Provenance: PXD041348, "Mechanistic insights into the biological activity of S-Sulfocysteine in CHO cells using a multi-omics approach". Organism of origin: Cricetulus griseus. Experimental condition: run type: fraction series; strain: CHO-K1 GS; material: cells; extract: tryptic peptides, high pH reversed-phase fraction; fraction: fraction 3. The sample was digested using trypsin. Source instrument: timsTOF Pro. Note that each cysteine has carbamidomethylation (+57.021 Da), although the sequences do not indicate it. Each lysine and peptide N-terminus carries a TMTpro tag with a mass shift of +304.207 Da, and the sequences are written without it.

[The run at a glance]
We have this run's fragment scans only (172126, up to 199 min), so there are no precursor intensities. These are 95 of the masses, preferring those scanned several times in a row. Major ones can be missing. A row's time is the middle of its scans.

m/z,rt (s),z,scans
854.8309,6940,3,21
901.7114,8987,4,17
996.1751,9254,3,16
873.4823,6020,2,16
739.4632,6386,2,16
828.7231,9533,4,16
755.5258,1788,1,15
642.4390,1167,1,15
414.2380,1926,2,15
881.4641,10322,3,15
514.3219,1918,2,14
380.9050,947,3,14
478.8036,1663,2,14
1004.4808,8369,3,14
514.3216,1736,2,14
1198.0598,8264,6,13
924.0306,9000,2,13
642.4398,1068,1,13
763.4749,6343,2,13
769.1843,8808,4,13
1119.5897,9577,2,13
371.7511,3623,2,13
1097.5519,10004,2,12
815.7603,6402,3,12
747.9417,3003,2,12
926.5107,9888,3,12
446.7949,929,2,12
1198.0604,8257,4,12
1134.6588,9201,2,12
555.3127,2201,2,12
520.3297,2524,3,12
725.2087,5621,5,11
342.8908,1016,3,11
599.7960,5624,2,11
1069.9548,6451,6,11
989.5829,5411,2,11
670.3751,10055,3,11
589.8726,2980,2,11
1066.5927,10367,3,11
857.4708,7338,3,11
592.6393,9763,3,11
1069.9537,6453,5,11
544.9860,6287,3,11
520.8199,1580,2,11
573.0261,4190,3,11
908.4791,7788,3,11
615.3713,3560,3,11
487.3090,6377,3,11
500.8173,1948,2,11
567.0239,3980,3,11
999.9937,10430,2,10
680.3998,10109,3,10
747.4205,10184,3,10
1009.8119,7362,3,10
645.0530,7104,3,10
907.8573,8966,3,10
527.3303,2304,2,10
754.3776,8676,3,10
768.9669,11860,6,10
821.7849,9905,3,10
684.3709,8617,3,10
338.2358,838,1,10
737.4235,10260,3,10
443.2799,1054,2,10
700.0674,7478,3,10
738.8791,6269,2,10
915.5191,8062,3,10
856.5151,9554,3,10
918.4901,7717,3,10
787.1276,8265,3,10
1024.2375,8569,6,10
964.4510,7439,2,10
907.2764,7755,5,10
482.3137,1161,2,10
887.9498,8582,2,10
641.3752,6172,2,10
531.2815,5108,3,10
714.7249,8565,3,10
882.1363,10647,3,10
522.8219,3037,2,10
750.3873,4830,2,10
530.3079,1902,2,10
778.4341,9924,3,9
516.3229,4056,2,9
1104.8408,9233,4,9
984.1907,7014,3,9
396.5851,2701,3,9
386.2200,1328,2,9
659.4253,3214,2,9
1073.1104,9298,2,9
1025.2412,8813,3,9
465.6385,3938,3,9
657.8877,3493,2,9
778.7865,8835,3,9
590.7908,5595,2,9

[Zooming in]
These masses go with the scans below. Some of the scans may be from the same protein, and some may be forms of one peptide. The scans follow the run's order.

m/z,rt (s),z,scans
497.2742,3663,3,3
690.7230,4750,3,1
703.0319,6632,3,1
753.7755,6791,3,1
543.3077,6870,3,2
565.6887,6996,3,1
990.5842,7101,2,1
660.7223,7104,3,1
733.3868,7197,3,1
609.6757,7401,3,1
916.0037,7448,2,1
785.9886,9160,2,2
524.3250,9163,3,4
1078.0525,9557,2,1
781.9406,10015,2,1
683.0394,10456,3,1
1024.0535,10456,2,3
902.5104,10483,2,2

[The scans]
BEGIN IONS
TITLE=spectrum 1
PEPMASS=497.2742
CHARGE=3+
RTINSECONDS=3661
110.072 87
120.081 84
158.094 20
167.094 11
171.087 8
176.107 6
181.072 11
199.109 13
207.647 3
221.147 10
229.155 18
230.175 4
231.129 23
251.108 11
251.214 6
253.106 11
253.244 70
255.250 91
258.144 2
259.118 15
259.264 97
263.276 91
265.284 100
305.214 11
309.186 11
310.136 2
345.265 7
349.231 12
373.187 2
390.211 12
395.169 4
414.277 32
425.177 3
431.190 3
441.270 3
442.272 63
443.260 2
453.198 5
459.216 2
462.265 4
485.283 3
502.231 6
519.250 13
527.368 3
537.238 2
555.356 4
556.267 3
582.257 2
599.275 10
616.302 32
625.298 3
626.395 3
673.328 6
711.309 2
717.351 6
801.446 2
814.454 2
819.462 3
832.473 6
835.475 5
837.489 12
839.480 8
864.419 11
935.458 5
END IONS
Interpreted peaks: y3 +SQR at 390.211 | y4 +E at 519.250 | y5 +P at 616.302 | y6 +T at 717.351 | y7 +F at 864.419 | y8 +A at 935.458 | b1 +H at 442.272 | b2 +I at 555.356 | b3 +A at 626.395 | y1-NH3 at 158.094 | y3-NH3 at 373.187 | y4-NH3 at 502.231 | y5-NH3 at 599.275 | a1 at 414.277 | a2 at 527.368 | immonium H at 110.072 | immonium F at 120.081 | cleaved tag at 305.214
Best candidate: HIAFTPESQR (confidence 99%)

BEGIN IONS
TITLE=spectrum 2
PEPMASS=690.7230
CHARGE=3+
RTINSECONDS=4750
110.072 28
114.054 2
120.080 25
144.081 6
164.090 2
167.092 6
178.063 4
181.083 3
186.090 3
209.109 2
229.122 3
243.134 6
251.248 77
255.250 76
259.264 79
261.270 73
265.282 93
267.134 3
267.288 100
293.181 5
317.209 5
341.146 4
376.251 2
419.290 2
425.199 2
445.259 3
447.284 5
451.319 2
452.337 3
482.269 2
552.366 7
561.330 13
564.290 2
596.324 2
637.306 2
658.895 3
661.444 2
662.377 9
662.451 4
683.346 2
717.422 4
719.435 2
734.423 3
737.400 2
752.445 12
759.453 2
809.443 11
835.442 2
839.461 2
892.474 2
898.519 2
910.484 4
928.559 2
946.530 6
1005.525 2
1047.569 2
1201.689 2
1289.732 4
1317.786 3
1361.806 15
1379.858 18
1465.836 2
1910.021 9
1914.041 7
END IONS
Interpreted peaks: y1 +K at 451.319 | y2 +T at 552.366 | y4 +AE at 752.445 | y5²⁺ +H at 445.259 | y6 +G at 946.530 | y7 +T at 1047.569 | b1 +A at 376.251 | b2 +A at 447.284 | b3 +N at 561.330 | b4 +T at 662.377 | b5 +F at 809.443 | b6 +T at 910.484 | b6-H2O at 892.474 | a2 at 419.290 | immonium H at 110.072 | immonium F at 120.080
Best candidate: AANTFTITGHAETK (confidence 99%)

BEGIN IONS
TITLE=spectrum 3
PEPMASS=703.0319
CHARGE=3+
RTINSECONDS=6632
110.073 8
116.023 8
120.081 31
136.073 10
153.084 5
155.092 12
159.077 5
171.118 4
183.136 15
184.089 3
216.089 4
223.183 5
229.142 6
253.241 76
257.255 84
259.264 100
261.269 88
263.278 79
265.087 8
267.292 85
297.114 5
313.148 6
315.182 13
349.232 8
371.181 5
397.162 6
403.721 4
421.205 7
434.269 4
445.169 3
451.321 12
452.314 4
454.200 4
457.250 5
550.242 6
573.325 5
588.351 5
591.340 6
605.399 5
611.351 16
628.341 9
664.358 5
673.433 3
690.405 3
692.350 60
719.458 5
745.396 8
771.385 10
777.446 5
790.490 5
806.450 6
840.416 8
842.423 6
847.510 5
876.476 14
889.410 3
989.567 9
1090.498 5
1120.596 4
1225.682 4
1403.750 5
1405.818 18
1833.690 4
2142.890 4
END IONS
Interpreted peaks: y1 +K at 451.321 | y2 +C at 611.351 | y3 +C at 771.385 | y4 +A at 842.423 | b4 at 692.350 | b6 +IA at 876.476 | b7 +L at 989.567 | a4 at 664.358 | immonium F at 120.081
Best candidate: ESGNIALFEACCK (confidence 99%)

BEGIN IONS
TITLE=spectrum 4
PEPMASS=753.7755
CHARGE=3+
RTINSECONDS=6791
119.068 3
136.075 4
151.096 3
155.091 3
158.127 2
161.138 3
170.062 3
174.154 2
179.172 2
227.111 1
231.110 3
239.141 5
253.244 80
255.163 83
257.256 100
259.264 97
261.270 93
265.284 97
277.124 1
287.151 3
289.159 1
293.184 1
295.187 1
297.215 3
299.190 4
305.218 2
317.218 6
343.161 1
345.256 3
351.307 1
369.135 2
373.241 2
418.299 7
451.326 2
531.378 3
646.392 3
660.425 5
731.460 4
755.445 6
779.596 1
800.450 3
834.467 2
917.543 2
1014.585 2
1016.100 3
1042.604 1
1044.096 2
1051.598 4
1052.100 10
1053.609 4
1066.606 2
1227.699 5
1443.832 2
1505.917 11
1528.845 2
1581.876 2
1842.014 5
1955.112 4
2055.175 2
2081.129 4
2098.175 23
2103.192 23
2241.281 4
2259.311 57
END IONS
Interpreted peaks: y1 +K at 451.326 | y7 at 1528.845 | y8²⁺ +A at 800.450 | y10 +LE at 1842.014 | b1 +I at 418.299 | b2 +L at 531.378 | b3 +E at 660.425 | b4 +A at 731.460 | b5 +W at 917.543 | y8-H2O at 1581.876 | p at 2259.311
Best candidate: ILEAWDTNEKK (confidence 90%)

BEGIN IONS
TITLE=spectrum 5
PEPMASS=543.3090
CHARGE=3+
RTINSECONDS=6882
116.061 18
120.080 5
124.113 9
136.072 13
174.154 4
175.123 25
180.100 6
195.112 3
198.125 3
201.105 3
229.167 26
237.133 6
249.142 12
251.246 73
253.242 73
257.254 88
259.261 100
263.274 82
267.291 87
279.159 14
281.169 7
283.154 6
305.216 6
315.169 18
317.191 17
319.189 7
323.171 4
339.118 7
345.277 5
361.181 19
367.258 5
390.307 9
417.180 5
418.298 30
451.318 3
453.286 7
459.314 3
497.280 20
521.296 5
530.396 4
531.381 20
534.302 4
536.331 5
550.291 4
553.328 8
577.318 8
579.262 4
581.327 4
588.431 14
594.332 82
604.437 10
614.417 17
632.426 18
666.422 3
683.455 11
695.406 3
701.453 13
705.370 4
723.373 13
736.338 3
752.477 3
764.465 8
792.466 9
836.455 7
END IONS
Interpreted peaks: y4 at 497.280 | y4²⁺ at 249.142 | y5 +P at 594.332 | y6 +E at 723.373 | y7 +I at 836.455 | b1 +L at 418.298 | b2 +L at 531.381 | b3 +T at 632.426 | b4 +C at 792.466 | y6-H2O at 705.370 | b3-H2O at 614.417 | a1 at 390.307 | a3 at 604.437 | a4 at 764.465 | internal PPQ at 323.171
Best candidate: LLTCIEPPQPR (confidence 99%)

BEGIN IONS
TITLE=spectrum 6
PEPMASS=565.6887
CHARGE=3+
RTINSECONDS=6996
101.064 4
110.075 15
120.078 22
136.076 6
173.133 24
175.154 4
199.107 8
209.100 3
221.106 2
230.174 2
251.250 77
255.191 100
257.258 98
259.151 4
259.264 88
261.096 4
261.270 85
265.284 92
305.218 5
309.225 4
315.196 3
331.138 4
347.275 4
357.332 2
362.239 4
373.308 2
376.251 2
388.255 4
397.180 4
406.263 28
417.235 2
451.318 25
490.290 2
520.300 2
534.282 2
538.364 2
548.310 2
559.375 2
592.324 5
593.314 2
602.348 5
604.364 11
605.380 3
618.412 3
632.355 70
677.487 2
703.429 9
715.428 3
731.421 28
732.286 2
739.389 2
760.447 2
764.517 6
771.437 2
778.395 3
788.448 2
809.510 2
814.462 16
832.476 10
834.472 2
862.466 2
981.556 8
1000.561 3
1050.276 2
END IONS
Interpreted peaks: y1 +K at 451.318 | y3 +II at 677.487 | y4 +S at 764.517 | b1 +T at 406.263 | b3 +PE at 632.355 | b4 +V at 731.421 | b5 +T at 832.476 | b5-H2O at 814.462 | b7-H2O at 1000.561 | a3 at 604.364 | a4 at 703.429
Best candidate: TPEVTVSIIK (confidence 99%)

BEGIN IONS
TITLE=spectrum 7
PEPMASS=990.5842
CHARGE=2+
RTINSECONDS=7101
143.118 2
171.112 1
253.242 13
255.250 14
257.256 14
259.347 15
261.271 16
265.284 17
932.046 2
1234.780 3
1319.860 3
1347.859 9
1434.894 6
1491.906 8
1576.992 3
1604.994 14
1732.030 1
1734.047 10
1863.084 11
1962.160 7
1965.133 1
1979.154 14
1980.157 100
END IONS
Interpreted peaks: b6 at 1234.780 | b7 +I at 1347.859 | b8 +S at 1434.894 | b9 +G at 1491.906 | b10 +I at 1604.994 | b11 +E at 1734.047 | b12 +E at 1863.084 | b12²⁺ at 932.046 | a7 at 1319.860 | p at 1980.157
Best candidate: KLGVNNISGIEEV (confidence 99%)

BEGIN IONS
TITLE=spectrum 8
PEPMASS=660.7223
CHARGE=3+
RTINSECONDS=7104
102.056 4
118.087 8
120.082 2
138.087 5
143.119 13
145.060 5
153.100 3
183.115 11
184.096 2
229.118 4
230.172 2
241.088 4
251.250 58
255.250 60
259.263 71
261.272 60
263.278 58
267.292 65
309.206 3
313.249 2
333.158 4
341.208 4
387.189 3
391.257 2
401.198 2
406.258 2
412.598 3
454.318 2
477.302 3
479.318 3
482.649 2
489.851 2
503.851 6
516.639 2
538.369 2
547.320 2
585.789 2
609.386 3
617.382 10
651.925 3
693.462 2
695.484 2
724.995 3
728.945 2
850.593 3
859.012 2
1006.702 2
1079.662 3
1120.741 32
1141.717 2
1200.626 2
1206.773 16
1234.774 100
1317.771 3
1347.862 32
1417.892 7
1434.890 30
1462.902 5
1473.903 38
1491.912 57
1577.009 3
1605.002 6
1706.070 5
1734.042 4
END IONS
Same neutral mass as scan 7, at another charge and at about the same time. Recurring here: that scan's b6, b7, b8, b9, b10 and b11.
Interpreted peaks: y1 +V at 118.087 | b2 +KL at 850.593 | b3²⁺ +G at 454.318 | b4 +V at 1006.702 | b4²⁺ at 503.851 | b5 +N at 1120.741 | b6 +N at 1234.774 | b7 +I at 1347.862 | b8 +S at 1434.890 | b9 +G at 1491.912 | b10 +I at 1605.002 | b11 +E at 1734.042 | y2-H2O at 229.118 | b6-NH3²⁺ at 609.386 | b8-NH3 at 1417.892 | b9-H2O at 1473.903 | b11-NH3²⁺ at 859.012 | a10 at 1577.009 | internal SGIE at 387.189 | immonium E at 102.056
Best candidate: KLGVNNISGIEEV (confidence 99%)

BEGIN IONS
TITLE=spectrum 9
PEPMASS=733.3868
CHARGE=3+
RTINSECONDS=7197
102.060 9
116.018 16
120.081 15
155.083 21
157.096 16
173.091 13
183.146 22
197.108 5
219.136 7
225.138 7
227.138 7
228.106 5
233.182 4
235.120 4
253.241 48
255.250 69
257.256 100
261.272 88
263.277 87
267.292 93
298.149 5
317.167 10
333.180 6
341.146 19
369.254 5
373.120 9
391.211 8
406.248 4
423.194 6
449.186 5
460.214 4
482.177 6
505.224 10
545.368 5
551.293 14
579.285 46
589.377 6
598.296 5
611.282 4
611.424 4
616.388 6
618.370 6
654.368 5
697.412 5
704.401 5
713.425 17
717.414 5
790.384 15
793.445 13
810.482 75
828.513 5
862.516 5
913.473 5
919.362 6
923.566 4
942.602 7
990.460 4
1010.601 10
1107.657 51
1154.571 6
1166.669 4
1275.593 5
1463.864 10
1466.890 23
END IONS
Interpreted peaks: y7 at 713.425 | y8 +P at 810.482 | y9 +L at 923.566 | y10 +S at 1010.601 | y11 +P at 1107.657 | b3 +GGC at 579.285 | b6 +PGG at 790.384 | b8 +EA at 990.460 | b11 +TPS at 1275.593 | y8-NH3 at 793.445 | a3 at 551.293 | internal PGGE at 341.146
Best candidate: GGCPGGEATPSLPPLLGGTR (confidence 90%)

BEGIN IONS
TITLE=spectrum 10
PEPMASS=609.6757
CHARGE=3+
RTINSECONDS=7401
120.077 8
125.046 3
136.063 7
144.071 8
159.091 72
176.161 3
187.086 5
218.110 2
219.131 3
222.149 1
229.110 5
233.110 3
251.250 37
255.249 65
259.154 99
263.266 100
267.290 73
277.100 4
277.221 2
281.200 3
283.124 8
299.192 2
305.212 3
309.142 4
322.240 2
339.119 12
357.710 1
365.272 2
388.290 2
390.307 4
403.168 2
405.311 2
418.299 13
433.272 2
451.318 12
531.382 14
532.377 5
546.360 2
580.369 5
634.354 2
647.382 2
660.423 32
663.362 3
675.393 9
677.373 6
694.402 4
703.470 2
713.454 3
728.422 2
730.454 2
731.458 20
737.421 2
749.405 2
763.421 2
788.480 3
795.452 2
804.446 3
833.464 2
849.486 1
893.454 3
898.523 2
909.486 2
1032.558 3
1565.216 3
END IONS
Compared with scan 4, the neutral mass is about 432.30 Da lighter. The peaks in common include scan 4's b1, b2, b3, b4 and y1.
Interpreted peaks: y1 +K at 451.318 | y2 +E at 580.369 | y3 +N at 694.402 | y4 +T at 795.452 | b1 +I at 418.299 | b2 +L at 531.382 | b3 +E at 660.423 | b4 +A at 731.458 | b6 +WD at 1032.558 | y3-NH3 at 677.373 | y5-NH3 at 893.454 | b4-H2O at 713.454 | a1 at 390.307 | a4 at 703.470 | immonium W at 159.091 | cleaved tag at 305.212
Best candidate: ILEAWDTNEK (confidence 99%)

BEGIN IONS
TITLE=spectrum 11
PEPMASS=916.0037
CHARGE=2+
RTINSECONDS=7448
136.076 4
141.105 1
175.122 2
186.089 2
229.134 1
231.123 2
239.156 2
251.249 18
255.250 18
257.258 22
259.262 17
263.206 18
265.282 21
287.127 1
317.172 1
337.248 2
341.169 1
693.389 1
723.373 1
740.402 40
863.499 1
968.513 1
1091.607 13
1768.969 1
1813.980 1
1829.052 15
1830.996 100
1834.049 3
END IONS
Interpreted peaks: y1 +R at 175.122 | y7 at 740.402 | y9 +LD at 968.513 | b3 +TTW at 693.389 | b5 +GI at 863.499 | b7 +LD at 1091.607 | y7-NH3 at 723.373 | p at 1830.996
Best candidate: TTWGILDPPVGNTR (confidence 90%)

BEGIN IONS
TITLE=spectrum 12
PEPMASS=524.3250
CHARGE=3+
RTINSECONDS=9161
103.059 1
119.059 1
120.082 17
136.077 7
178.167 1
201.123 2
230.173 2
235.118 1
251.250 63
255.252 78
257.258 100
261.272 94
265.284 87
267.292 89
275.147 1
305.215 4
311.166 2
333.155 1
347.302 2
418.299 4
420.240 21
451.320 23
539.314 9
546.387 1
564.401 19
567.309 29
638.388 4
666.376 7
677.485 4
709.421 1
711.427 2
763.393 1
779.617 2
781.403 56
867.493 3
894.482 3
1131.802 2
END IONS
Interpreted peaks: y1 +K at 451.320 | y2 +I at 564.401 | y3 +I at 677.485 | b1 +D at 420.240 | b2 +F at 567.309 | b3 +V at 666.376 | b4 +D at 781.403 | b5 +L at 894.482 | b4-H2O at 763.393 | a2 at 539.314 | a3 at 638.388 | immonium F at 120.082 | cleaved tag at 305.215
Best candidate: DFVDLIIK (confidence 99%)

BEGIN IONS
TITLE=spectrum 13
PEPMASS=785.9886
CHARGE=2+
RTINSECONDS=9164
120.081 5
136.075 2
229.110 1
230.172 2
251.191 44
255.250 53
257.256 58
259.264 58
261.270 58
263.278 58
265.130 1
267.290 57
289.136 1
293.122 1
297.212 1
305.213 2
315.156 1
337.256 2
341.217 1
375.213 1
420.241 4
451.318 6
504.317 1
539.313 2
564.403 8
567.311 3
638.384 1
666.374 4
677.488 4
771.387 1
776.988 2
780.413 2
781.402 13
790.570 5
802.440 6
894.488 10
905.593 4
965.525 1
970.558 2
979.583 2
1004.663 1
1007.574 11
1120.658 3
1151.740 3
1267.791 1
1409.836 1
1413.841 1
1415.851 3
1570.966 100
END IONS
The same neutral mass as scan 12, in a different charge state and at about the same time. The peaks in common include that scan's b1, b2, b3, b4, b5, y1, y2 and y3.
Interpreted peaks: y1 +K at 451.318 | y2 +I at 564.403 | y3 +I at 677.488 | y4 +L at 790.570 | y5 +D at 905.593 | y6 +V at 1004.663 | y7 +F at 1151.740 | b1 +D at 420.241 | b2 +F at 567.311 | b3 +V at 666.374 | b4 +D at 781.402 | b5 +L at 894.488 | b6 +I at 1007.574 | b7 +I at 1120.658 | a2 at 539.313 | a3 at 638.384 | a6 at 979.583 | p-H2O²⁺ at 776.988 | p at 1570.966 | immonium F at 120.081 | cleaved tag at 305.213
Best candidate: DFVDLIIK (confidence 90%)

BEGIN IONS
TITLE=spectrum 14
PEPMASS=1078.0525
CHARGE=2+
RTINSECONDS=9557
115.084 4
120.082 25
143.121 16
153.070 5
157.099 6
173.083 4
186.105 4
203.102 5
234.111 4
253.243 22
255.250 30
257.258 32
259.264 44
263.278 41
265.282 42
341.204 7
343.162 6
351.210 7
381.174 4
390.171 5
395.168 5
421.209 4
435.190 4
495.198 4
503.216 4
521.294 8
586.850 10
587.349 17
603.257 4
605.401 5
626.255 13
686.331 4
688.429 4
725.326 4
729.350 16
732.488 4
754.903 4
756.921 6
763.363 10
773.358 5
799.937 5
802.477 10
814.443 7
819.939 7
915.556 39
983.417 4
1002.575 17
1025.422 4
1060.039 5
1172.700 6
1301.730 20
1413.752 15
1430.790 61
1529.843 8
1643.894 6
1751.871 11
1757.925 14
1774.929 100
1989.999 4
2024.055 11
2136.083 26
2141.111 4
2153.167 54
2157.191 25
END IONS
Interpreted peaks: y2 +TN at 234.111 | y3 +F at 381.174 | y5 +NM at 626.255 | y6 +V at 725.326 | y8 +EE at 983.417 | b4 at 688.429 | b5 +N at 802.477 | b6 +I at 915.556 | b7 +S at 1002.575 | b9 +GI at 1172.700 | b10 +E at 1301.730 | b11 +E at 1430.790 | b12 +V at 1529.843 | b13 +N at 1643.894 | b14 +M at 1774.929 | y4-NH3 at 495.198 | b11-NH3 at 1413.752 | b14-NH3 at 1757.925 | internal EVN at 343.162 | immonium F at 120.082
Best candidate: LGVNNISGIEEVNMFTN (confidence 99%)

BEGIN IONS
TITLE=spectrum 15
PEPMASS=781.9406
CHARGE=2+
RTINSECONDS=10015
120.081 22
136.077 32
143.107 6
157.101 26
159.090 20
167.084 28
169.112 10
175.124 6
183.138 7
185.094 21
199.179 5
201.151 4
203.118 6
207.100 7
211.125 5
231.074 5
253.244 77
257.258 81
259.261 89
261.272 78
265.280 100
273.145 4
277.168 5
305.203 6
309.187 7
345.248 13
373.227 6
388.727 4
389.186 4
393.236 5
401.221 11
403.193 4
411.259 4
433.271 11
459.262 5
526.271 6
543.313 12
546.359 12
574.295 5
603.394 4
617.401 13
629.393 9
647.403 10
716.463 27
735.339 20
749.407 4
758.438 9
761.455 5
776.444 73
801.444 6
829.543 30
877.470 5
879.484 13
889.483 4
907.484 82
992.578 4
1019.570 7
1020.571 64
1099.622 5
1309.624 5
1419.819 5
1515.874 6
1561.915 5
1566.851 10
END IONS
Interpreted peaks: y5 at 543.313 | b1 +Q at 433.271 | b2 +L at 546.359 | b3 +T at 647.403 | b4 +E at 776.444 | b5 +M at 907.484 | b6 +L at 1020.571 | b3-H2O at 629.393 | b4-H2O at 758.438 | b5-H2O at 889.483 | b7-H2O at 1099.622 | a6 at 992.578 | internal LPSI at 411.259
Best candidate: QLTEMLPSILN (confidence 99%)

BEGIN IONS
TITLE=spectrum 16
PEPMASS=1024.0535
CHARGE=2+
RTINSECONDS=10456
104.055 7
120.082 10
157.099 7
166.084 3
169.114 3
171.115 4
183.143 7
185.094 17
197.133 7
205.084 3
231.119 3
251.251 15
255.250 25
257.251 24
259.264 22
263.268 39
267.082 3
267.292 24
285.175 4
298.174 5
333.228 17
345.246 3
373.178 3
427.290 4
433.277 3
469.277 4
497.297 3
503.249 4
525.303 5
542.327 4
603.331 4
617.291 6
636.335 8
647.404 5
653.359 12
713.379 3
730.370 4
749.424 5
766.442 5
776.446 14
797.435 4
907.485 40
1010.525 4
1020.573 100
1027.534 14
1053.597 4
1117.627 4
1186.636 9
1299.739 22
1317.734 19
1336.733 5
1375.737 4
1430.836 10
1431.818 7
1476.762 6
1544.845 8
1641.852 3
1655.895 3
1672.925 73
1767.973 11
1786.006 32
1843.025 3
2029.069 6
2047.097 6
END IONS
Against scan 15, this peptide measures about 484.23 Da heavier. The peaks in common include that scan's b1, b3, b4, b5 and b6. Shifted by that mass: scan 15's y5 to 1027.534 (y10 here).
Interpreted peaks: y2 +AD at 205.084 | y5 +QLG at 503.249 | y6 +N at 617.291 | y7 +L at 730.370 | y10 +PSI at 1027.534 | b1 +Q at 433.277 | b3 +LT at 647.404 | b4 +E at 776.446 | b5 +M at 907.485 | b6 +L at 1020.573 | b7 +P at 1117.627 | b9 +SI at 1317.734 | b10 +L at 1430.836 | b11 +N at 1544.845 | b12 +Q at 1672.925 | b13 +L at 1786.006 | b14 +G at 1843.025 | y10-NH3 at 1010.525 | b8-H2O at 1186.636 | b9-H2O at 1299.739 | b12-NH3 at 1655.895 | b13-H2O at 1767.973 | p at 2047.097 | internal LPS at 298.174 | internal ILNQ at 469.277 | internal PSILN at 525.303 | internal PSILNQ at 653.359 | immonium M at 104.055
Best candidate: QLTEMLPSILNQLGAD (confidence 99%)

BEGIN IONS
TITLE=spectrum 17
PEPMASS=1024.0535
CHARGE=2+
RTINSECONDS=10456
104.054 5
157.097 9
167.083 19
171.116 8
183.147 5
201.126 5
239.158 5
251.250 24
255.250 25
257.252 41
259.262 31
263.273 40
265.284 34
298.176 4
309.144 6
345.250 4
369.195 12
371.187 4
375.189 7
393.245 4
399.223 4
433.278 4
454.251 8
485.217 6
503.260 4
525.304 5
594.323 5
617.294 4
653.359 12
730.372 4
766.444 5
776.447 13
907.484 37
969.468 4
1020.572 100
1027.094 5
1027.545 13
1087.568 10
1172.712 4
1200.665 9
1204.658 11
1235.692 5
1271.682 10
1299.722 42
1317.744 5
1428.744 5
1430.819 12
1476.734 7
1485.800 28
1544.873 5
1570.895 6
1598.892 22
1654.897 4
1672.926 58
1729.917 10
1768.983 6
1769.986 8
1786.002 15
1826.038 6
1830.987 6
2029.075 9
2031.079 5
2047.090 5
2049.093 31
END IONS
Same precursor as scan 16 and at about the same time. Recurring here: that scan's b9, b10, b11, b12, b13, y6, y7 and y10.
Interpreted peaks: y4 at 375.189 | y6 +NQ at 617.294 | y7 +L at 730.372 | y10 +PSI at 1027.545 | y12 +ML at 1271.682 | b1 +Q at 433.278 | b4 +LTE at 776.447 | b5 +M at 907.484 | b6 +L at 1020.572 | b8 +PS at 1204.658 | b9 +I at 1317.744 | b10 +L at 1430.819 | b11 +N at 1544.873 | b12 +Q at 1672.926 | b13 +L at 1786.002 | b9-H2O at 1299.722 | b12-H2O at 1654.897 | b13-NH3 at 1768.983 | internal LPS at 298.176 | internal PSILN at 525.304 | internal PSILNQ at 653.359 | immonium M at 104.054 | b13-NH3 13C at 1769.986
Best candidate: QLTEMLPSILNQLGAD (confidence 99%)

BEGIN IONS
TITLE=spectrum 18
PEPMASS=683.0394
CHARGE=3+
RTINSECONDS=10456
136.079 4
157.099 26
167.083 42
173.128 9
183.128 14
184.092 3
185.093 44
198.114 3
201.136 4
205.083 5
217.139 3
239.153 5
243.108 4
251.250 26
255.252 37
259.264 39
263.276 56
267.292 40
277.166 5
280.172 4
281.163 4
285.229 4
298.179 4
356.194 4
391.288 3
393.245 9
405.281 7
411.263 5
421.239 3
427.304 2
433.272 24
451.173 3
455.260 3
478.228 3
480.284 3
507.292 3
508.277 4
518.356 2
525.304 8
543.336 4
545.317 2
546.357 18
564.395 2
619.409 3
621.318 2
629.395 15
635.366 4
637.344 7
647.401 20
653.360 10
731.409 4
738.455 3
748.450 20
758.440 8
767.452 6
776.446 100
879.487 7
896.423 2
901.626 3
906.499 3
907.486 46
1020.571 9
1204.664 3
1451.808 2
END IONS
Same neutral mass as scan 16, in a different charge state and at about the same time. Recurring here: that scan's b1, b3, b4, b5, b6 and y2.
Interpreted peaks: y2 +AD at 205.083 | b1 +Q at 433.272 | b2 +L at 546.357 | b3 +T at 647.401 | b4 +E at 776.446 | b5 +M at 907.486 | b6 +L at 1020.571 | b8 +PS at 1204.664 | b3-H2O at 629.395 | b4-H2O at 758.440 | a1 at 405.281 | a2 at 518.356 | a3 at 619.409 | a4 at 748.450 | a5 at 879.487 | internal LNQ at 356.194 | internal LPSI at 411.263 | internal PSILN at 525.304 | internal PSILNQ at 653.360
Best candidate: QLTEMLPSILNQLGAD (confidence 99%)

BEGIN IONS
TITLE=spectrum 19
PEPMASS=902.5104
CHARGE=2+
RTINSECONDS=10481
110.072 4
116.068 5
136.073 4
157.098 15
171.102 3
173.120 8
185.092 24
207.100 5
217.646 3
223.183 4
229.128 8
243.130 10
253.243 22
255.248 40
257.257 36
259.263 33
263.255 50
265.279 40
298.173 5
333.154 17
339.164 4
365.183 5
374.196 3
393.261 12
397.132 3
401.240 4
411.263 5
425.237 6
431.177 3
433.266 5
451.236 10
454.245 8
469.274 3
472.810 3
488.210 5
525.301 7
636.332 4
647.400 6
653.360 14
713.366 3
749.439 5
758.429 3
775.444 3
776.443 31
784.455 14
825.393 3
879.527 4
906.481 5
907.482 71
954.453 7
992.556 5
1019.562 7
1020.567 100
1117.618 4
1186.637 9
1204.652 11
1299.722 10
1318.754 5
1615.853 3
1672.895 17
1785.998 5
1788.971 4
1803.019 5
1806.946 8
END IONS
Against scan 15, this peptide measures about 241.14 Da heavier. Shared peaks include that scan's b1, b3, b4, b5 and b6. Shifted by that mass: scan 15's y5 to 784.455 (y7 here).
Interpreted peaks: y3 +NQL at 374.196 | y7 at 784.455 | b1 +Q at 433.266 | b3 +LT at 647.400 | b4 +E at 776.443 | b5 +M at 907.482 | b6 +L at 1020.567 | b7 +P at 1117.618 | b8 +S at 1204.652 | y2-NH3 at 243.130 | y4-H2O at 469.274 | y8-H2O at 879.527 | b4-H2O at 758.429 | b8-H2O at 1186.637 | b9-H2O at 1299.722 | internal LPS at 298.173 | internal PSILN at 525.301 | internal PSILNQ at 653.360
Best candidate: QLTEMLPSILNQL (confidence 99%)

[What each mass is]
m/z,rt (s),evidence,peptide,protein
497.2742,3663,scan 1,HIAFTPESQR,Ppp6r3
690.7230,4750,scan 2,AANTFTITGHAETK,Transcription factor BTF3 (G3I0G1)
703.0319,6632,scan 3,ESGNIALFEACCK,Ppp6r3
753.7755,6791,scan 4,ILEAWDTNEKK,Ppp6r3
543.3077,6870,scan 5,LLTCIEPPQPR,Ppp6r3
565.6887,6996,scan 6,TPEVTVSIIK,Transcription factor BTF3 (G3I0G1)
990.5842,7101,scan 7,KLGVNNISGIEEV,Transcription factor BTF3 (G3I0G1)
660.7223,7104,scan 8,KLGVNNISGIEEV,Transcription factor BTF3 (G3I0G1)
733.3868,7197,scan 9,GGCPGGEATPSLPPLLGGTR,Transcription factor BTF3 (G3I0G1)
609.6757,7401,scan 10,ILEAWDTNEK,Ppp6r3
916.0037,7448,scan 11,TTWGILDPPVGNTR,Ppp6r3
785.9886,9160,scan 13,DFVDLIIK,Ppp6r3
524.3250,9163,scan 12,DFVDLIIK,Ppp6r3
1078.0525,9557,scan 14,LGVNNISGIEEVNMFTN,Transcription factor BTF3 (G3I0G1)
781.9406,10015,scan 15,QLTEMLPSILN,Transcription factor BTF3 (G3I0G1)
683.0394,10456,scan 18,QLTEMLPSILNQLGAD,Transcription factor BTF3 (G3I0G1)
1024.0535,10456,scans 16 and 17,QLTEMLPSILNQLGAD,Transcription factor BTF3 (G3I0G1)
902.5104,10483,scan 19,QLTEMLPSILNQL,Transcription factor BTF3 (G3I0G1)

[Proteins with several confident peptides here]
- Scans 1, 3, 4, 5, 10, 11, 12 and 13: 7 peptides of Serine/threonine-protein phosphatase 6 regulatory subunit 3 isoform X1 (Ppp6r3, A0A9J7JKW5). These scans cover residues 148-155, 169-179, 331-344, 437-447, 594-606 and 627-636 of its 889 residues.
- Scans 2, 6, 7, 8, 9, 14, 15, 16, 17, 18 and 19: 8 peptides of Transcription factor BTF3 (I79_016847, G3I0G1). These scans cover residues 20-39, 94-111, 128-157 and 390-399 of its 528 residues.